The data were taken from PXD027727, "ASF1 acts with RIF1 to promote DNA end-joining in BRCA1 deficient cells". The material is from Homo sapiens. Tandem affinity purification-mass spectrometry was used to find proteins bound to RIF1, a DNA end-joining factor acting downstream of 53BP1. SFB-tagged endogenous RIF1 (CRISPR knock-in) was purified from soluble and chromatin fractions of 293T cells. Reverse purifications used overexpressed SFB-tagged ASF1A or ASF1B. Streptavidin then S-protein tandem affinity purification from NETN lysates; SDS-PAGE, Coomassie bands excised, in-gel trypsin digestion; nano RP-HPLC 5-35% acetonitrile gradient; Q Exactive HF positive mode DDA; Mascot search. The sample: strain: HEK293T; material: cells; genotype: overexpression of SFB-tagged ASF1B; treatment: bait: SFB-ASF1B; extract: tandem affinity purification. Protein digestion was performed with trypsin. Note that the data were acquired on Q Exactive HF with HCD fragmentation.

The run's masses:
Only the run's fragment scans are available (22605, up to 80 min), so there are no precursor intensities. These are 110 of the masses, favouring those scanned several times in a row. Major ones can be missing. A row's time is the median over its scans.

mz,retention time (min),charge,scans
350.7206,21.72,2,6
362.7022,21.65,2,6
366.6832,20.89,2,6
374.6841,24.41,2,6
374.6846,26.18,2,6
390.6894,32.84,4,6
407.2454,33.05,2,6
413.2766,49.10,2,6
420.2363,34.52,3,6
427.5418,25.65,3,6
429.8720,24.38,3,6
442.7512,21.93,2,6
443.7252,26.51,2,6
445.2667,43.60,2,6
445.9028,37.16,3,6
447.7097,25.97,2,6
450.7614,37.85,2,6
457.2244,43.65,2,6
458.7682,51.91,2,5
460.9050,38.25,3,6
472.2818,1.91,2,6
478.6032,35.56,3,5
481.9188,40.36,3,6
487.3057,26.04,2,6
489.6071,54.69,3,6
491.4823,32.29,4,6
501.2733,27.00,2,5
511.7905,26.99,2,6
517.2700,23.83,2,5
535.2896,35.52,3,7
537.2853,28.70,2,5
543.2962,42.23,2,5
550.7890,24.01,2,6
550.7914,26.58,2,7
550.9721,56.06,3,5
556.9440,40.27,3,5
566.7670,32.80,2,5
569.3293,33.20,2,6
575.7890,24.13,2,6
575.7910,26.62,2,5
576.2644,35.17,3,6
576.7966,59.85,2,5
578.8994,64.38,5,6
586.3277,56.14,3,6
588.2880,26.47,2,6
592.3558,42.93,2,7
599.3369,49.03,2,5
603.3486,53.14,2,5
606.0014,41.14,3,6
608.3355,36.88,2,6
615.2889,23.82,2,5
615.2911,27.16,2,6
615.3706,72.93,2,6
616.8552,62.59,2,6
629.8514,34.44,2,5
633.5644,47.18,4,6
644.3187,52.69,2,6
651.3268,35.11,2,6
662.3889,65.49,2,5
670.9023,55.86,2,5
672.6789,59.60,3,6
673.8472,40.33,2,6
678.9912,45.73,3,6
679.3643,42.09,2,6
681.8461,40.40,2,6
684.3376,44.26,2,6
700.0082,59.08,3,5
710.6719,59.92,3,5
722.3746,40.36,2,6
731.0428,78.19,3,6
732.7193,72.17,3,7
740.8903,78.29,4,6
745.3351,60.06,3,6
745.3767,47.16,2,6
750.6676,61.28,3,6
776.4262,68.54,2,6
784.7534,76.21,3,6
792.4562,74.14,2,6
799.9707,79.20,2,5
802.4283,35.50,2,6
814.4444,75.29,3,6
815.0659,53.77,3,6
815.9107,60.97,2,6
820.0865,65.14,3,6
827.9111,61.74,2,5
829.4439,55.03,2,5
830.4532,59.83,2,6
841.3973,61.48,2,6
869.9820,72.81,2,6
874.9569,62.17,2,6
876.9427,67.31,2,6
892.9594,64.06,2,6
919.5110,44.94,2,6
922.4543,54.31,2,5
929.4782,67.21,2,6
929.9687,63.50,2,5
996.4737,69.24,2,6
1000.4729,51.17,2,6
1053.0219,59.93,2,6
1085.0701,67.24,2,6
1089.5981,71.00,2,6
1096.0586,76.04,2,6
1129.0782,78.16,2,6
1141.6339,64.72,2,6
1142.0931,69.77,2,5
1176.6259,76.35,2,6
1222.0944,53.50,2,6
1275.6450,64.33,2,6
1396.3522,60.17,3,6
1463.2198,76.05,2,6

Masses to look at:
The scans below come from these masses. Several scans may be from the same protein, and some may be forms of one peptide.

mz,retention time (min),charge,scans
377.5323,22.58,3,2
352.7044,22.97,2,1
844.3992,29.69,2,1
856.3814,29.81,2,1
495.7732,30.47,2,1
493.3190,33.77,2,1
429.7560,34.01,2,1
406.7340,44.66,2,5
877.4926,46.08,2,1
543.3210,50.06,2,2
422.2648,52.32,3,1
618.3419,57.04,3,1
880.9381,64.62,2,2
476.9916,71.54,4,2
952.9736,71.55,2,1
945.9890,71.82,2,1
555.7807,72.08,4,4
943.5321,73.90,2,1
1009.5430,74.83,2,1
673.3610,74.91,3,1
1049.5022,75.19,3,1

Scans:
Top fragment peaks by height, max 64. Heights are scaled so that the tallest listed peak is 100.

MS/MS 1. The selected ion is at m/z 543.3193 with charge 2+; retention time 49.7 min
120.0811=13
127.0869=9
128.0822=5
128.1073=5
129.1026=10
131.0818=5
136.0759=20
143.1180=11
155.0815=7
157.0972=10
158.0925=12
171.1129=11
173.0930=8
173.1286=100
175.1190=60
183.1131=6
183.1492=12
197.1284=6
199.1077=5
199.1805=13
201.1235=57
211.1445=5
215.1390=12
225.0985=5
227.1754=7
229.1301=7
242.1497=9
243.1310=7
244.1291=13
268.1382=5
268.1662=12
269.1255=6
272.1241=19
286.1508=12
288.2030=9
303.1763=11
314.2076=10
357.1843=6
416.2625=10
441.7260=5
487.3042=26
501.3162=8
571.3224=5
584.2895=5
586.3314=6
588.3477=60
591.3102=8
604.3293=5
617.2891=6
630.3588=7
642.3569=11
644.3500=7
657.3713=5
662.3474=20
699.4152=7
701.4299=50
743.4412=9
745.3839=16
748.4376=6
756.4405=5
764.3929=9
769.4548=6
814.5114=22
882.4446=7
Peptide call: KDVLEGRLR
Estimated probability: 90%
Other contenders: none found
Protein: Tyrosine-protein phosphatase non-receptor type 14 (PTPN14, Q15678)
Peak assignments: 158.09 (y1-17), 175.12 (y1), 244.13 (b2), 288.20 (y2), 501.32 (y4), 630.36 (y5), 642.36 (b6), 743.44 (y6)

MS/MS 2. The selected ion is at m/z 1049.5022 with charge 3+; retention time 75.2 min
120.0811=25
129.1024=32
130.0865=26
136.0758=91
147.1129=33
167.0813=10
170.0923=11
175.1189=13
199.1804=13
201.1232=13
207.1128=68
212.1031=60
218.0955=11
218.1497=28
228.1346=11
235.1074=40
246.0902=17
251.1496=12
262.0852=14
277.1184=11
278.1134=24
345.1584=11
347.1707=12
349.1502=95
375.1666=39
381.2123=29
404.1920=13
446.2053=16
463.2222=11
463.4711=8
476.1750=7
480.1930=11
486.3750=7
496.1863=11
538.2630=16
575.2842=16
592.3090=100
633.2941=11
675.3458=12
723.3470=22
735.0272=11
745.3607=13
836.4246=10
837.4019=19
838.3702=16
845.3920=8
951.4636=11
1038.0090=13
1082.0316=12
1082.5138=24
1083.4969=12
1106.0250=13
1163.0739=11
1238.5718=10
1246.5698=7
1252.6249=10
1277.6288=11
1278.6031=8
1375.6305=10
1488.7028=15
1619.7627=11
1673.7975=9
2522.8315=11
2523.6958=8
Peptide call: AYNM(ox)VDIIHSVVDEREFFEIMPNYAK
Estimated probability: 90%
Other contenders: none found
Protein: Propionyl-CoA carboxylase beta chain, mitochondrial (PCCB, P05166)
Peak assignments: 120.08 (imm. F), 129.10 (y1-18), 130.09 (y1-17), 136.08 (imm. Y), 147.11 (y1), 201.12 (y2-17), 207.11 (a2), 212.10 (internal PN), 218.15 (y2), 235.11 (b2), 251.15 (internal IH), 262.09 (internal NM(ox)), 277.12 (internal EF), 278.11 (internal YN), 349.15 (b3), 375.17 (internal PNY), 381.21 (y3), 446.21 (internal PNYA), 496.19 (b4), 575.28 (y5-17), 592.31 (y5), 723.35 (y6), 836.42 (y7), 837.40 (y13^2), 1082.51 (b18-18^2), 1106.03 (y18^2), 1673.80 (y13)

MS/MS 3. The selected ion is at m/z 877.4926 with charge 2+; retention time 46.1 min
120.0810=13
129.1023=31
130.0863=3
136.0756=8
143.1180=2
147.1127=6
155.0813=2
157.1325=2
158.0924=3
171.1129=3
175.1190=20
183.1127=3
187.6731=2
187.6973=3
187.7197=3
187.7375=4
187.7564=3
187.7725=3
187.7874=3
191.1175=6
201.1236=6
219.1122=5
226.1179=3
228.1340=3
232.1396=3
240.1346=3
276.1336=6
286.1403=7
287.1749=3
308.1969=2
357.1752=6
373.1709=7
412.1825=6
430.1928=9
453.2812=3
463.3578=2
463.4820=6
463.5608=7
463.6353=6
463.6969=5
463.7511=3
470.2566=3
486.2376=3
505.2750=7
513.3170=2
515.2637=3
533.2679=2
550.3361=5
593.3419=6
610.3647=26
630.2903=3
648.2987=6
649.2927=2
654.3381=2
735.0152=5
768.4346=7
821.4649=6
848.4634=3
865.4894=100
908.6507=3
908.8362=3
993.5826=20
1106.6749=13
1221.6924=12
Peptide call: AFGSGIDIKPGTPPIAGR
Estimated probability: 99%
Other contenders: none found
Protein: Protein PRRC2C (PRRC2C, Q9Y520)
Peak assignments: 120.08 (imm. F), 143.12 (internal GI-28), 155.08 (internal PG), 158.09 (y1-17), 171.11 (internal GI), 175.12 (y1), 191.12 (a2), 219.11 (b2), 232.14 (y2), 276.13 (b3), 286.14 (internal GID), 308.20 (internal PPI), 373.17 (internal SGID), 505.28 (a6), 513.32 (y5), 515.26 (b6-18), 533.27 (b6), 593.34 (y6-17), 610.36 (y6), 630.29 (b7-18), 648.30 (b7), 768.43 (y8), 848.46 (y9-17), 865.49 (y9), 993.58 (y10), 1106.67 (y11), 1221.69 (y12)

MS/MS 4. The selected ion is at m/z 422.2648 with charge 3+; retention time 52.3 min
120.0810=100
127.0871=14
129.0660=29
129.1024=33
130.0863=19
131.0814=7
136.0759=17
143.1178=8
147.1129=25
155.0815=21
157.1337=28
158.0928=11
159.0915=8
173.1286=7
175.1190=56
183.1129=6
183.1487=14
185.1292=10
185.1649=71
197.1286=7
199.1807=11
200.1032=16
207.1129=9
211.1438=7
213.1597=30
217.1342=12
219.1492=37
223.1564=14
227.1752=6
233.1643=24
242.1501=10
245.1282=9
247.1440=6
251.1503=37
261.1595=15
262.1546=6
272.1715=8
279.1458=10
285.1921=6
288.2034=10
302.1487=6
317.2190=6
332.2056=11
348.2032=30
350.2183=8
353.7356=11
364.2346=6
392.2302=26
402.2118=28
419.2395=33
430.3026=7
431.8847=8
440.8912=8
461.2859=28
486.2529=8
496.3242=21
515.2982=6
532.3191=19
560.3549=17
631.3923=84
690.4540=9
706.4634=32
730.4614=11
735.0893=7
Peptide call: AGAIFVPIHLVK
Estimated probability: 90%
Other contenders: none found
Protein: Uncharacterized protein C15orf39 (C15orf39, Q6ZRI6)
Peak assignments: 120.08 (imm. F), 129.07 (b2), 129.10 (y1-18), 130.09 (y1-17), 147.11 (y1), 200.10 (b3), 242.15 (internal GAI), 348.20 (internal PIH), 350.22 (internal HLV), 353.74 (y6^2), 364.23 (internal IHL), 461.29 (internal PIHL), 496.32 (y4), 560.35 (y10-17^2), 706.46 (y6)

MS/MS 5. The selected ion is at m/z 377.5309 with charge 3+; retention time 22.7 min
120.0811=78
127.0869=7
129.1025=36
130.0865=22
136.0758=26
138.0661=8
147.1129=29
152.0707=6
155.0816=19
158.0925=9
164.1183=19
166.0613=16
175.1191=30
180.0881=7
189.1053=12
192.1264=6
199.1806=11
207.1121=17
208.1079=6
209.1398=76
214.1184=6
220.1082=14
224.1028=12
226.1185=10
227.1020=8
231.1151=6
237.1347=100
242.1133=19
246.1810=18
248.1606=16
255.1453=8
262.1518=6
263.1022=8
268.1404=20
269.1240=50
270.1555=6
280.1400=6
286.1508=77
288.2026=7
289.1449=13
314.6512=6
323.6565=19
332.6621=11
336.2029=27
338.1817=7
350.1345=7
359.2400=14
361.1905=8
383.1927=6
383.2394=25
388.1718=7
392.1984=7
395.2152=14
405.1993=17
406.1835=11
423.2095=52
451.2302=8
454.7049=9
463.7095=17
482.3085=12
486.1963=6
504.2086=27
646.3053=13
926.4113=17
Peptide call: no confident match

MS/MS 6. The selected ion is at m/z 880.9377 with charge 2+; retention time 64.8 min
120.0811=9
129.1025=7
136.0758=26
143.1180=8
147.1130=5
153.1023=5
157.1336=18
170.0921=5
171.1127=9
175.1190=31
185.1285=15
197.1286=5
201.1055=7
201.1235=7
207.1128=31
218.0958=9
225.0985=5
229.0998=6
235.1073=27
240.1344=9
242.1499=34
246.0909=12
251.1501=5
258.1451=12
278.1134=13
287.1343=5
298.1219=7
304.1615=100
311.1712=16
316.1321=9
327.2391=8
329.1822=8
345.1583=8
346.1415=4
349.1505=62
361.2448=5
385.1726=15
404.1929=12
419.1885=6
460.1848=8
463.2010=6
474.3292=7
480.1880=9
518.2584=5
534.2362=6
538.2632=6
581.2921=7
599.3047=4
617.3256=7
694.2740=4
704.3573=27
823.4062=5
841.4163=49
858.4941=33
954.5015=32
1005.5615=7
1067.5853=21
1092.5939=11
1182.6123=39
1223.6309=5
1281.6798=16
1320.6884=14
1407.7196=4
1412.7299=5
Peptide call: AYNMVDIIHSVVDER
Estimated probability: 99%
Other contenders: none found
Protein: Propionyl-CoA carboxylase beta chain, mitochondrial (PCCB, P05166)
Peak assignments: 136.08 (imm. Y), 175.12 (y1), 207.11 (a2), 218.10 (internal NM-28), 225.10 (internal HS), 235.11 (b2), 246.09 (internal NM), 251.15 (internal IH), 278.11 (internal YN), 287.13 (y2-17), 304.16 (y2), 345.16 (internal NMV), 346.14 (internal MVD), 349.15 (b3), 419.19 (y3), 460.18 (internal NMVD), 480.19 (b4), 518.26 (y4), 617.33 (y5), 704.36 (y6), 823.41 (y7-18), 841.42 (y7), 954.50 (y8), 1067.59 (y9), 1182.61 (y10), 1281.68 (y11), 1412.73 (y12)
Looks chimeric with: AIGLSPMSFPTADLTLK/2 at m/z 881.48, with 147.11 (y1), 185.13 (b2), 242.15 (b3), 361.24 (y3), 474.33 (y4), 858.49 (y8), 1005.56 (y9), 1092.59 (y10), 1223.63 (y11), 1320.69 (y12), 1407.72 (y13)

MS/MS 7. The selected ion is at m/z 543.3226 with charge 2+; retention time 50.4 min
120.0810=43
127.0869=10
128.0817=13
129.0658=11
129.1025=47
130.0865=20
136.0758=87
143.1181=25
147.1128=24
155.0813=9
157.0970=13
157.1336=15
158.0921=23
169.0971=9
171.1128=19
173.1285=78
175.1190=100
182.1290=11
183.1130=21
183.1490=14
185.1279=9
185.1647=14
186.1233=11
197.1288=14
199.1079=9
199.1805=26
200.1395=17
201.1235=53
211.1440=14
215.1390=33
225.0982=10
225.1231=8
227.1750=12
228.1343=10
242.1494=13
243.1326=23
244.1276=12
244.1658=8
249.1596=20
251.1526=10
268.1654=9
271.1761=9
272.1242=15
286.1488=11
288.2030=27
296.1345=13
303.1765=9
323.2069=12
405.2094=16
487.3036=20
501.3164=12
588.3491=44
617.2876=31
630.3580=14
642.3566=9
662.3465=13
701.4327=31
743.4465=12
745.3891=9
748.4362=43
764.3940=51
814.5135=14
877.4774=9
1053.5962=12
Same precursor as scan 1. Shared peaks include that scan's b2, b6, y1, y2, y4, y5 and y6.
Peptide call: KDVLEGRLR
Estimated probability: 99%
Other contenders: none found
Protein: Tyrosine-protein phosphatase non-receptor type 14 (PTPN14, Q15678)
Peak assignments: 158.09 (y1-17), 175.12 (y1), 244.13 (b2), 271.18 (y2-17), 288.20 (y2), 501.32 (y4), 630.36 (y5), 642.36 (b6), 743.45 (y6)

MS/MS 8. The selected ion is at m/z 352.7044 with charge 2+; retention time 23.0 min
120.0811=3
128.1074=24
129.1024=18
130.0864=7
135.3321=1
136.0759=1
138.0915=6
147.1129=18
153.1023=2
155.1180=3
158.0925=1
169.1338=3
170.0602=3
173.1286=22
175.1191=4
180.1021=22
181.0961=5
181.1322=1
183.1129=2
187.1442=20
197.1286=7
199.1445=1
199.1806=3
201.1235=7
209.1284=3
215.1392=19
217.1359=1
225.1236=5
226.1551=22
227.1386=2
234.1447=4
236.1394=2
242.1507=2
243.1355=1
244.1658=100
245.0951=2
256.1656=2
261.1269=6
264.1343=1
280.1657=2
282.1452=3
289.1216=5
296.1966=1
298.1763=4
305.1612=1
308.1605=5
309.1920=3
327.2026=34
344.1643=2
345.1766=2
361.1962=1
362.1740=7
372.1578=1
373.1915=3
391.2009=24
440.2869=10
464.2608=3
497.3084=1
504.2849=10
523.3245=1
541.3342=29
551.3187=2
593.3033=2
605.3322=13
Peptide call: VTGNVSK
Estimated probability: 95%
Other contenders: none found
Protein: Replication factor C subunit 1 (RFC1, P35251)
Peak assignments: 129.10 (y1-18), 130.09 (y1-17), 147.11 (y1), 173.13 (a2), 183.11 (b2-18), 201.12 (b2), 234.14 (y2), 605.33 (y6)

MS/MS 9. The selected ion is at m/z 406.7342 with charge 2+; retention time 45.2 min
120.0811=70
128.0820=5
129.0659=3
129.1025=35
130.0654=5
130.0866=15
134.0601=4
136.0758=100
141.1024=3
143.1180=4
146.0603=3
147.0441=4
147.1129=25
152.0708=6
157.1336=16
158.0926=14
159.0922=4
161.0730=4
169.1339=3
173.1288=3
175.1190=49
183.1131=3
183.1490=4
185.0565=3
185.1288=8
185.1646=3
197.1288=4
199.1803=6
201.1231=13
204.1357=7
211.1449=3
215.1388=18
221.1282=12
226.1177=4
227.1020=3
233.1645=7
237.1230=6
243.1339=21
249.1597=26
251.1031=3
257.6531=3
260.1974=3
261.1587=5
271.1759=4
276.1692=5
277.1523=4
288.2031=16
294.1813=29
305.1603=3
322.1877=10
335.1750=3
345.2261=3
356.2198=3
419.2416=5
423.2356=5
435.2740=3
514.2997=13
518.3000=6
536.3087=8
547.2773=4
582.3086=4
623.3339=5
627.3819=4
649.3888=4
Peptide call: unknown

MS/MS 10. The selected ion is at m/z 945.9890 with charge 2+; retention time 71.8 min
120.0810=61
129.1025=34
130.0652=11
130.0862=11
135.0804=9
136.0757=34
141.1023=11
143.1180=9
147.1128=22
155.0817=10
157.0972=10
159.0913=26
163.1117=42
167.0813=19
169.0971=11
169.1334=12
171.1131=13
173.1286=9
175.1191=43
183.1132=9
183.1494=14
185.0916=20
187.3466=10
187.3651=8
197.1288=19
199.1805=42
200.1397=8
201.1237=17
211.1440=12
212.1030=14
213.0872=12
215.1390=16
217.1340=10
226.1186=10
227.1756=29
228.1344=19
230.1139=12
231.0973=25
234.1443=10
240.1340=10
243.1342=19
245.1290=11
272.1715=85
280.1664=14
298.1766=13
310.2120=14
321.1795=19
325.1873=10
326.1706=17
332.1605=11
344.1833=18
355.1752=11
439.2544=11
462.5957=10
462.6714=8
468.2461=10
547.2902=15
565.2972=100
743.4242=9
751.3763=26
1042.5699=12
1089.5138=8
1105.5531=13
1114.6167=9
Peptide call: LLTELESPAWWPFSSK
Estimated probability: 99%
Other contenders: none found
Protein: Synaptosomal-associated protein 47 (SNAP47, Q5SQN1)
Peak assignments: 120.08 (imm. F), 129.10 (y1-18), 130.09 (y1-17), 147.11 (y1), 159.09 (imm. W), 199.18 (a2), 227.18 (b2), 234.14 (y2), 310.21 (b3-18), 321.18 (y3), 326.17 (internal LTE-18), 332.16 (internal PFS), 344.18 (internal LTE), 355.18 (internal PAW), 439.25 (b4-18), 468.25 (y4), 547.29 (y5-18), 565.30 (y5), 751.38 (y6), 1105.55 (y9)

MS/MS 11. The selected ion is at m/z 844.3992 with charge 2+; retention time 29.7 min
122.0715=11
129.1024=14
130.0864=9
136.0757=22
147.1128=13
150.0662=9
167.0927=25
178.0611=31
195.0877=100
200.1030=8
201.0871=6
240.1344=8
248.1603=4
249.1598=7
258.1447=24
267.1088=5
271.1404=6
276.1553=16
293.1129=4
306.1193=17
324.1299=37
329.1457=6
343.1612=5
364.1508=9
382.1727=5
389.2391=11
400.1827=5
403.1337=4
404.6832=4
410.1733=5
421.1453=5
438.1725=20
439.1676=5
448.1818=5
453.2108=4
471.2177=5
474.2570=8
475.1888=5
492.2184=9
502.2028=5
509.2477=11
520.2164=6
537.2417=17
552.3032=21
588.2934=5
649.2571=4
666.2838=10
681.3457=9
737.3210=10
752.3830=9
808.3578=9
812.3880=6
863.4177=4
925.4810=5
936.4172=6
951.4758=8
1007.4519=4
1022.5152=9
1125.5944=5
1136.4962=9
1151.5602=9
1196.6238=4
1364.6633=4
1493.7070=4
Peptide call: GHENVEAAQAEYIEK
Estimated probability: 99%
Other contenders: none found
Protein: Propionyl-CoA carboxylase beta chain, mitochondrial (PCCB, P05166)
Peak assignments: 129.10 (y1-18), 130.09 (y1-17), 136.08 (imm. Y), 147.11 (y1), 167.09 (a2), 195.09 (b2), 200.10 (internal AQ), 201.09 (internal EA), 258.14 (y2-18), 267.11 (internal HE), 271.14 (internal AAQ), 276.16 (y2), 293.11 (internal EY), 306.12 (b3-18), 324.13 (b3), 329.15 (internal QAE), 343.16 (internal ENV), 364.15 (internal AEY), 389.24 (y3), 400.18 (internal EAAQ), 404.68 (b8^2), 421.15 (b4-17), 438.17 (b4), 509.25 (a5), 520.22 (b5-17), 537.24 (b5), 552.30 (y4), 649.26 (b6-17), 666.28 (b6), 681.35 (y5), 737.32 (b7), 752.38 (y6), 808.36 (b8), 863.42 (y7-17), 936.42 (b9), 951.48 (y8), 1007.45 (b10), 1022.52 (y9), 1136.50 (b11), 1151.56 (y10), 1364.66 (y12), 1493.71 (y13)

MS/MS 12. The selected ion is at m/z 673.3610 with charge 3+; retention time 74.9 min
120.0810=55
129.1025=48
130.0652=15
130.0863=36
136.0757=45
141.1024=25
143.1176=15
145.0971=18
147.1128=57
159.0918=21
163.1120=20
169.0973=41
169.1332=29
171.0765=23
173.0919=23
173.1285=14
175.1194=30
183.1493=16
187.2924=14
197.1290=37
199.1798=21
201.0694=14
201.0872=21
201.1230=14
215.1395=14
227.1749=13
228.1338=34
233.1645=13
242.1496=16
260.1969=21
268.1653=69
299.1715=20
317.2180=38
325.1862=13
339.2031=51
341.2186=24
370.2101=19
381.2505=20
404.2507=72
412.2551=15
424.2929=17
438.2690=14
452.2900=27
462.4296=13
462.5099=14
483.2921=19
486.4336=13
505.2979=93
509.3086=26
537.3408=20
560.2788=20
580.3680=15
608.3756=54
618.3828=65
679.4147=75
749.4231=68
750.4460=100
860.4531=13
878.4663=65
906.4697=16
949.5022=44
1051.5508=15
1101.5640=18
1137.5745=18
Peptide call: APVAIGVAAMSTAEMLTSGLK
Estimated probability: 99%
Other contenders: none found
Protein: Eukaryotic translation initiation factor 2D (EIF2D, P41214)
Peak assignments: 129.10 (y1-18), 130.09 (y1-17), 141.10 (a2), 145.10 (internal TA-28), 147.11 (y1), 169.10 (b2), 169.13 (internal PV-28), 173.09 (internal TA), 197.13 (internal PV), 201.09 (internal AE), 215.14 (internal LT), 228.13 (internal GVA), 242.15 (internal AIG), 260.20 (y2), 268.17 (b3), 299.17 (internal GVAA), 317.22 (y3), 339.20 (b4), 341.22 (internal VAIG), 381.25 (internal PVAI), 404.25 (y4), 424.29 (a5), 438.27 (internal PVAIG), 452.29 (b5), 505.30 (y5), 509.31 (b6), 537.34 (internal PVAIGV), 608.38 (b7), 618.38 (y6), 679.41 (b8), 749.42 (y7), 750.45 (b9), 860.45 (y8-18), 878.47 (y8), 949.50 (y9), 1137.57 (y11)

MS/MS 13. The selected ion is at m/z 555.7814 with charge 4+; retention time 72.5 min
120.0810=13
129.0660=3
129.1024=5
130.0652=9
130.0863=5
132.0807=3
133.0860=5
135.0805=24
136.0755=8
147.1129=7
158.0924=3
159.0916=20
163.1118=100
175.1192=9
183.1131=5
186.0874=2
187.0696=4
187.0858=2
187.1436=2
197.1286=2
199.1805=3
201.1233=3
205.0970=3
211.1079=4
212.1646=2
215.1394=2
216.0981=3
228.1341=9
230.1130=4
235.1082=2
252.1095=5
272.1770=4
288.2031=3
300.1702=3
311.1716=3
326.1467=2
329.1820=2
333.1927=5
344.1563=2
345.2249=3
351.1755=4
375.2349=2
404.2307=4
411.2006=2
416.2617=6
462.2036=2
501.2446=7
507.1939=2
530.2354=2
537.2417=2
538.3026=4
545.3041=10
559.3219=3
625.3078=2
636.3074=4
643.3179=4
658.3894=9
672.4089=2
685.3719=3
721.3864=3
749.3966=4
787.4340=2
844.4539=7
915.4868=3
Peptide call: none found

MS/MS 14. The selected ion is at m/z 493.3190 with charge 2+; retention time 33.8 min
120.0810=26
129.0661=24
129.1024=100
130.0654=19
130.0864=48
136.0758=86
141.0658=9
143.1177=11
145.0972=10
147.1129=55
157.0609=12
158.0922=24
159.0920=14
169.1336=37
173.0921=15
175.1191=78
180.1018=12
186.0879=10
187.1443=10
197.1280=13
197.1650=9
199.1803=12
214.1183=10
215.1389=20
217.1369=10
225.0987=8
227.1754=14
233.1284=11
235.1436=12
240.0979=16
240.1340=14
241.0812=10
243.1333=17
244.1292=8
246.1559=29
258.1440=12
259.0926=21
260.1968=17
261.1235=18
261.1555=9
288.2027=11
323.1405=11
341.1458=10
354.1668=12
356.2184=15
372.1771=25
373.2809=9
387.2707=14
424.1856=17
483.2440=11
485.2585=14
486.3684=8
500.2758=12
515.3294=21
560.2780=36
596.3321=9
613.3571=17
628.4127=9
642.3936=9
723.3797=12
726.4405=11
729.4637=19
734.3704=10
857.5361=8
Peptide call: KEEILLIK
Estimated probability: 95%
Other contenders: none found
Protein: Multifunctional protein CAD (CAD, P27708)
Peak assignments: 129.10 (y1-18), 130.09 (y1-17), 147.11 (y1), 240.13 (b2-18), 258.14 (b2), 260.20 (y2), 373.28 (y3), 483.24 (b4-17), 486.37 (y4), 500.28 (b4), 596.33 (b5-17), 613.36 (b5), 726.44 (b6), 857.54 (y7)

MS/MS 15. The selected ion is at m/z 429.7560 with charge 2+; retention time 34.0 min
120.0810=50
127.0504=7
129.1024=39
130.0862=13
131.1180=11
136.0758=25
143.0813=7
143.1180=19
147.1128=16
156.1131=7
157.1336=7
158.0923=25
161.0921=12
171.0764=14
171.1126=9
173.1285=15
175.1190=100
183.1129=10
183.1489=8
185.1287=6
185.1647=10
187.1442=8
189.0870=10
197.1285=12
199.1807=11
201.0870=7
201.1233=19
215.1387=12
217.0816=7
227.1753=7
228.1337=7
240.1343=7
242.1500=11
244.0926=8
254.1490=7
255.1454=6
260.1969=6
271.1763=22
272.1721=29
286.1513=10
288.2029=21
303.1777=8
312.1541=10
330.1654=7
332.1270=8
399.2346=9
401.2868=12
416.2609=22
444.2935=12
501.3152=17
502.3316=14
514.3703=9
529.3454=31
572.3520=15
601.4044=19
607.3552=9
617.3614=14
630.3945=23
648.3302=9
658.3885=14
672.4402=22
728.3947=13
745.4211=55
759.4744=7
Peptide call: LSELQLR
Estimated probability: 99%
Other contenders: none found
Protein: Transmembrane emp24 domain-containing protein 9 (TMED9, Q9BVK6) (or a close relative)
Peak assignments: 158.09 (y1-17), 173.13 (a2), 175.12 (y1), 183.11 (b2-18), 201.12 (b2), 271.18 (y2-17), 288.20 (y2), 312.15 (b3-18), 330.17 (b3), 399.23 (y3-17), 416.26 (y3), 529.35 (y4), 658.39 (y5), 728.39 (y6-17), 745.42 (y6)

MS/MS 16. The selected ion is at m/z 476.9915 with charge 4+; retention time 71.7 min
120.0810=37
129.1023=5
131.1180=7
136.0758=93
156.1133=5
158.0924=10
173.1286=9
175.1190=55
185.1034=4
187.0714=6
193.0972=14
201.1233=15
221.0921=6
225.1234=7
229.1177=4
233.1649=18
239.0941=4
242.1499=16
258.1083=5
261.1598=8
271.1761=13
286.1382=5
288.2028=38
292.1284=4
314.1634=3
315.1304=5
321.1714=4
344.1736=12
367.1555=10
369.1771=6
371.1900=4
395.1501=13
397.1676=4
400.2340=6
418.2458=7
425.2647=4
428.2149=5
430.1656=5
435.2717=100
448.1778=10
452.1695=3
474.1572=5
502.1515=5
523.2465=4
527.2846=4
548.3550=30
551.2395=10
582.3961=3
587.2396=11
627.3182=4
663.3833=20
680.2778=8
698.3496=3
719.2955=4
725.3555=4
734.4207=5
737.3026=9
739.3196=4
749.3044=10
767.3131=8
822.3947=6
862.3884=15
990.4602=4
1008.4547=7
Peptide call: IQEGVESLAGYADIFLR plus an aluminium ion in place of three protons (+23.958 Da), site not determined
Estimated probability: 90%
Other contenders: none found
Protein: Propionyl-CoA carboxylase beta chain, mitochondrial (PCCB, P05166)
Peak assignments: 120.08 (imm. F), 136.08 (imm. Y), 158.09 (y1-17), 173.13 (internal SL-28), 175.12 (y1), 187.07 (internal AD), 193.10 (internal GY-28), 201.12 (internal SL), 221.09 (internal GY), 225.12 (b2-17), 229.12 (internal VE), 233.16 (internal IF-28), 242.15 (b2), 261.16 (internal IF), 271.18 (y2-17), 286.14 (internal GVE), 288.20 (y2), 292.13 (internal AGY), 367.16 (a3), 395.15 (b3), 418.25 (y3-17), 435.27 (y3), 452.17 (b4), 523.25 (a5), 548.36 (y4), 551.24 (b5), 663.38 (y5), 680.28 (b6), 734.42 (y6), 739.32 (a7), 749.30 (b7-18), 767.31 (b7), 862.39 (b8-18), 1008.45 (b10)

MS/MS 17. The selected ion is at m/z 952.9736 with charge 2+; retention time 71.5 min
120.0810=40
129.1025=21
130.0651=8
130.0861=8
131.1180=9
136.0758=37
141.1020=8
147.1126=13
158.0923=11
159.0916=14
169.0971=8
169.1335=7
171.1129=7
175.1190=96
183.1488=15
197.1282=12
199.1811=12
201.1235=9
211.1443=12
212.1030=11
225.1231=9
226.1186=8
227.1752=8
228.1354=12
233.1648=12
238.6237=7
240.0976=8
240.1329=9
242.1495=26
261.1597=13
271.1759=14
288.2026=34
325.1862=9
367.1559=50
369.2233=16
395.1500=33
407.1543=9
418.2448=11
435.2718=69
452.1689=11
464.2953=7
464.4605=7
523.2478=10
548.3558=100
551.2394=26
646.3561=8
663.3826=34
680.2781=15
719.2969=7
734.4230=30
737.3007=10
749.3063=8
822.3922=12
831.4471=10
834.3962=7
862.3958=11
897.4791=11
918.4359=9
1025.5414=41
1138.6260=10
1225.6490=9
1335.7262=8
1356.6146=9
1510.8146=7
The same neutral mass as scan 16, at another charge and at about the same time. Recurring here: that scan's b5, b6, y1, y2, y3, y4, y5 and y6.
Peptide call: IQEGVESLAGYADIFLR plus an aluminium ion in place of three protons (+23.958 Da), site not determined
Estimated probability: 90%
Other contenders: none found
Protein: Propionyl-CoA carboxylase beta chain, mitochondrial (PCCB, P05166)
Peak assignments: 120.08 (imm. F), 136.08 (imm. Y), 158.09 (y1-17), 175.12 (y1), 201.12 (internal SL), 225.12 (b2-17), 233.16 (internal IF-28), 242.15 (b2), 261.16 (internal IF), 271.18 (y2-17), 288.20 (y2), 367.16 (a3), 395.15 (b3), 407.15 (internal GYAD), 418.24 (y3-17), 435.27 (y3), 452.17 (b4), 523.25 (a5), 548.36 (y4), 551.24 (b5), 646.36 (y5-17), 663.38 (y5), 680.28 (b6), 734.42 (y6), 749.31 (b7-18), 862.40 (b8-18), 897.48 (y7), 1025.54 (y9), 1138.63 (y10), 1225.65 (y11)

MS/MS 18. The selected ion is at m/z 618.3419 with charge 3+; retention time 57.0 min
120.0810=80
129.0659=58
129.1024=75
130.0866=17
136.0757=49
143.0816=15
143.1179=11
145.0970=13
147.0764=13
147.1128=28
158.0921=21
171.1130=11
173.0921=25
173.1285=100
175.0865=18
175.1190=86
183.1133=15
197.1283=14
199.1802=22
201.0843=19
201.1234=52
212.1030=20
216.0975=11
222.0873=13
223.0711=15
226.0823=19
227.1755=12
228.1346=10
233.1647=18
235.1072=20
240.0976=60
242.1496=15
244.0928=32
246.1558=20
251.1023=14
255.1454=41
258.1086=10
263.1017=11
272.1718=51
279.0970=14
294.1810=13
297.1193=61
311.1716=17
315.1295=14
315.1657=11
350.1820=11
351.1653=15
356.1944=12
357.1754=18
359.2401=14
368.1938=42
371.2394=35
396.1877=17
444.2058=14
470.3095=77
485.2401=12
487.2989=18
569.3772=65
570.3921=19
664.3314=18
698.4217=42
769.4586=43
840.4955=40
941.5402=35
Peptide call: TVNELQNLTAAEVVVPR
Estimated probability: 99%
Other contenders: none found
Protein: Insulin-like growth factor 2 mRNA-binding protein 1 (IGF2BP1, Q9NZI8)
Peak assignments: 143.08 (internal AA), 145.10 (internal TA-28), 158.09 (y1-17), 173.09 (internal TA), 173.13 (a2), 175.12 (y1), 183.11 (b2-18), 197.13 (internal VP), 201.12 (b2), 216.10 (internal NE-28), 226.08 (internal NE-18), 228.13 (internal NL), 242.15 (internal LQ), 244.09 (internal NE), 255.15 (y2-17), 272.17 (y2), 315.17 (b3), 356.19 (internal LQN), 357.18 (internal NEL), 371.24 (y3), 444.21 (b4), 470.31 (y4), 569.38 (y5), 698.42 (y6), 769.46 (y7), 840.50 (y8), 941.54 (y9)

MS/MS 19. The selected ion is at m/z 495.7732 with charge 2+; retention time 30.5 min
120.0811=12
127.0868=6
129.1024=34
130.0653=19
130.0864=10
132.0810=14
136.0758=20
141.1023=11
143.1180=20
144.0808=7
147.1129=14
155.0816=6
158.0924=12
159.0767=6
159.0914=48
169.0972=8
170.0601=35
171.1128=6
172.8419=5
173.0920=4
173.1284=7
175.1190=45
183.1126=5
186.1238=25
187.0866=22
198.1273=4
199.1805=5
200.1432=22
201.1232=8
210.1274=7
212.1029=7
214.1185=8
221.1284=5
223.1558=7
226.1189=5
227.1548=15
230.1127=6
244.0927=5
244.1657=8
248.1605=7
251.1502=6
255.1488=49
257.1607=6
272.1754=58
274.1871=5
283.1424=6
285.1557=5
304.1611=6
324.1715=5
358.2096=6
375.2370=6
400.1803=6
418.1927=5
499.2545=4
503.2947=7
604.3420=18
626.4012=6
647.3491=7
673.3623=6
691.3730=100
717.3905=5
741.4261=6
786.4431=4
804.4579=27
Peptide call: WISTQTVR
Estimated probability: 99%
Other contenders: none found
Protein: Isoform 4 of Acetyl-CoA carboxylase 1 (ACACA, Q13085-4)
Peak assignments: 158.09 (y1-17), 159.09 (imm. W), 175.12 (y1), 257.16 (y2-17), 272.18 (a2), 274.19 (y2), 358.21 (y3-17), 375.24 (y3), 418.19 (internal STQT), 503.29 (y4), 604.34 (y5), 673.36 (y6-18), 691.37 (y6), 786.44 (y7-18), 804.46 (y7)

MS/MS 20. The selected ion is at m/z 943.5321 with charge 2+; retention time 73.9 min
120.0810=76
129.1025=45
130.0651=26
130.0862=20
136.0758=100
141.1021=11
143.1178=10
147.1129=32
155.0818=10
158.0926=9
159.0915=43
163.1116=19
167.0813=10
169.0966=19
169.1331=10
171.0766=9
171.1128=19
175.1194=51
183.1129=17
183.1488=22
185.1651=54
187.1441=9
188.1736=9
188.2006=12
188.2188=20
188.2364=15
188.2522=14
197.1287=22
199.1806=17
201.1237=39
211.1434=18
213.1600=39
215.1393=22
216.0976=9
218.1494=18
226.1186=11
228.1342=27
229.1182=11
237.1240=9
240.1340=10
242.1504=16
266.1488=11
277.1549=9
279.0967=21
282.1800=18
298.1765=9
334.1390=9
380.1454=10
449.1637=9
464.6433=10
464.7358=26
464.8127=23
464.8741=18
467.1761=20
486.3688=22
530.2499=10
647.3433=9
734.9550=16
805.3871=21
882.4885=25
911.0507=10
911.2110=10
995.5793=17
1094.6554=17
Peptide call: VLSTYDIVITTYSLVAK
Estimated probability: 90%
Other contenders: none found
Protein: Transcription termination factor 2 (TTF2, Q9UNY4)
Peak assignments: 129.10 (y1-18), 130.09 (y1-17), 136.08 (imm. Y), 147.11 (y1), 185.17 (a2), 201.12 (y2-17), 213.16 (b2), 218.15 (y2), 282.18 (b3-18), 380.15 (internal TYD), 467.18 (internal STYD), 882.49 (y8), 995.58 (y9), 1094.66 (y10)

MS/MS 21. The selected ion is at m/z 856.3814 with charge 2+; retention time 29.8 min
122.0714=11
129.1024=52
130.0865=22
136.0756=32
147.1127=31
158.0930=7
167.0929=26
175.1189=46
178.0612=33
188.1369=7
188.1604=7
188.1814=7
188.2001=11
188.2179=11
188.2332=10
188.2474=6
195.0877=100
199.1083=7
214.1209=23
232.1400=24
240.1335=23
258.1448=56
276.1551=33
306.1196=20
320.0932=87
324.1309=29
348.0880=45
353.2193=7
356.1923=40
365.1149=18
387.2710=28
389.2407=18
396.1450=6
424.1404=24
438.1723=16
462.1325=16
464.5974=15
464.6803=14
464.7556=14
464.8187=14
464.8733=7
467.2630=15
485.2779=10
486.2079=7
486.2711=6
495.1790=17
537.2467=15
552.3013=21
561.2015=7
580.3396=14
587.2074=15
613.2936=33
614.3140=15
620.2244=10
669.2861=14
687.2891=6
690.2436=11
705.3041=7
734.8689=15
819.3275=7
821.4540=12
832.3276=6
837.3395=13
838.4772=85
Compared with scan 11, this peptide measures about 23.96 Da heavier. Recurring here: scan 11's b2, y1, y2, y3 and y4. Moved by the same mass: that scan's b3 to 348.09, b4 to 462.13, b5 to 561.20, b6 to 690.24, b8 to 832.33.
Peptide call: GHENVEAAQAEYIEK plus an aluminium ion in place of three protons (+23.958 Da), site not determined
Estimated probability: 90%
Other contenders: none found
Protein: Propionyl-CoA carboxylase beta chain, mitochondrial (PCCB, P05166)
Peak assignments: 129.10 (y1-18), 130.09 (y1-17), 136.08 (imm. Y), 147.11 (y1), 167.09 (a2), 195.09 (b2), 258.14 (y2-18), 276.16 (y2), 320.09 (a3), 348.09 (b3), 389.24 (y3), 462.13 (b4), 552.30 (y4), 561.20 (b5), 690.24 (b6), 832.33 (b8)

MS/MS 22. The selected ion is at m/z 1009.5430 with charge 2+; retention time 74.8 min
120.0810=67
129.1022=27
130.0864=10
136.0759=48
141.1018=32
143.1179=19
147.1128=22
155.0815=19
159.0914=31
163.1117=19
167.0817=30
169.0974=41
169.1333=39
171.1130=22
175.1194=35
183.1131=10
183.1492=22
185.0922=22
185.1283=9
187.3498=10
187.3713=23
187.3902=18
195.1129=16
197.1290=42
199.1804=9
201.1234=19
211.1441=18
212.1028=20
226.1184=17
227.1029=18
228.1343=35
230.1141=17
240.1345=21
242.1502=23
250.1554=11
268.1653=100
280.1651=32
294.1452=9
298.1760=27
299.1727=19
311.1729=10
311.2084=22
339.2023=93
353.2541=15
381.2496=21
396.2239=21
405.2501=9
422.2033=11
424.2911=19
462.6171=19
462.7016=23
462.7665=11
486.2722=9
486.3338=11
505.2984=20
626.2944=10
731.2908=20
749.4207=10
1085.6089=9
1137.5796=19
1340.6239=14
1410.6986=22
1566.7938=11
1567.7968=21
Same neutral mass as scan 12, in a different charge state and at about the same time. The peaks in common include scan 12's b2, b3, b4, y1, y5, y7 and y11.
Peptide call: APVAIGVAAMSTAEMLTSGLK
Estimated probability: 90%
Other contenders: none found
Protein: Eukaryotic translation initiation factor 2D (EIF2D, P41214)
Peak assignments: 129.10 (y1-18), 130.09 (y1-17), 141.10 (a2), 147.11 (y1), 169.10 (b2), 228.13 (internal GVA), 242.15 (internal AIG), 250.16 (b3-18), 268.17 (b3), 299.17 (internal GVAA), 311.21 (a4), 339.20 (b4), 381.25 (internal PVAI), 505.30 (y5), 626.29 (y12-17^2), 749.42 (y7), 1137.58 (y11), 1410.70 (y14), 1566.79 (y16)

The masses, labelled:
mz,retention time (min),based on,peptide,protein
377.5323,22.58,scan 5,unknown,-
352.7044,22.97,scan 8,VTGNVSK,RFC1
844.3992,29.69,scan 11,GHENVEAAQAEYIEK,PCCB
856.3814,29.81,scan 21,"GHENVEAAQAEYIEK, carrying an aluminium ion in place of three protons (+23.958 Da) at an undetermined site",PCCB
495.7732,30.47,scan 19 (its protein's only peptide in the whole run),WISTQTVR,ACACA (rests on one peptide)
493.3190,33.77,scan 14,KEEILLIK,CAD
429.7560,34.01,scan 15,LSELQLR,TMED9 (or a close relative)
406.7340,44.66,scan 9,unknown,-
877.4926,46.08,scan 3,AFGSGIDIKPGTPPIAGR,PRRC2C
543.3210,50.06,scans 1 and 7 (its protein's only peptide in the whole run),KDVLEGRLR,PTPN14 (rests on one peptide)
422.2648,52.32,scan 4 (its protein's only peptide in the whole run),AGAIFVPIHLVK,C15orf39 (rests on one peptide)
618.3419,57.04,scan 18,TVNELQNLTAAEVVVPR,IGF2BP1
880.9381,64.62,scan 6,AYNMVDIIHSVVDER,PCCB
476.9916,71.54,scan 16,IQEGVESLAGYADIFLR with an aluminium ion in place of three protons (+23.958 Da); the site is not settled,PCCB
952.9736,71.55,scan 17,"IQEGVESLAGYADIFLR, carrying an aluminium ion in place of three protons (+23.958 Da) at an undetermined site",PCCB
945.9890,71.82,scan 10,LLTELESPAWWPFSSK,SNAP47
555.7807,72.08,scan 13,unknown,-
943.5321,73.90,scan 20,VLSTYDIVITTYSLVAK,TTF2
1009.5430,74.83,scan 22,APVAIGVAAMSTAEMLTSGLK,EIF2D
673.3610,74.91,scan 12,APVAIGVAAMSTAEMLTSGLK,EIF2D
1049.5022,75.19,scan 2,AYNM(ox)VDIIHSVVDEREFFEIMPNYAK,PCCB

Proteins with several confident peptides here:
- Scans 2, 6, 11, 16, 17 and 21: 4 peptides of Propionyl-CoA carboxylase beta chain, mitochondrial (PCCB, P05166). These scans cover residues 166-182, 313-338 and 475-489 of its 539 residues.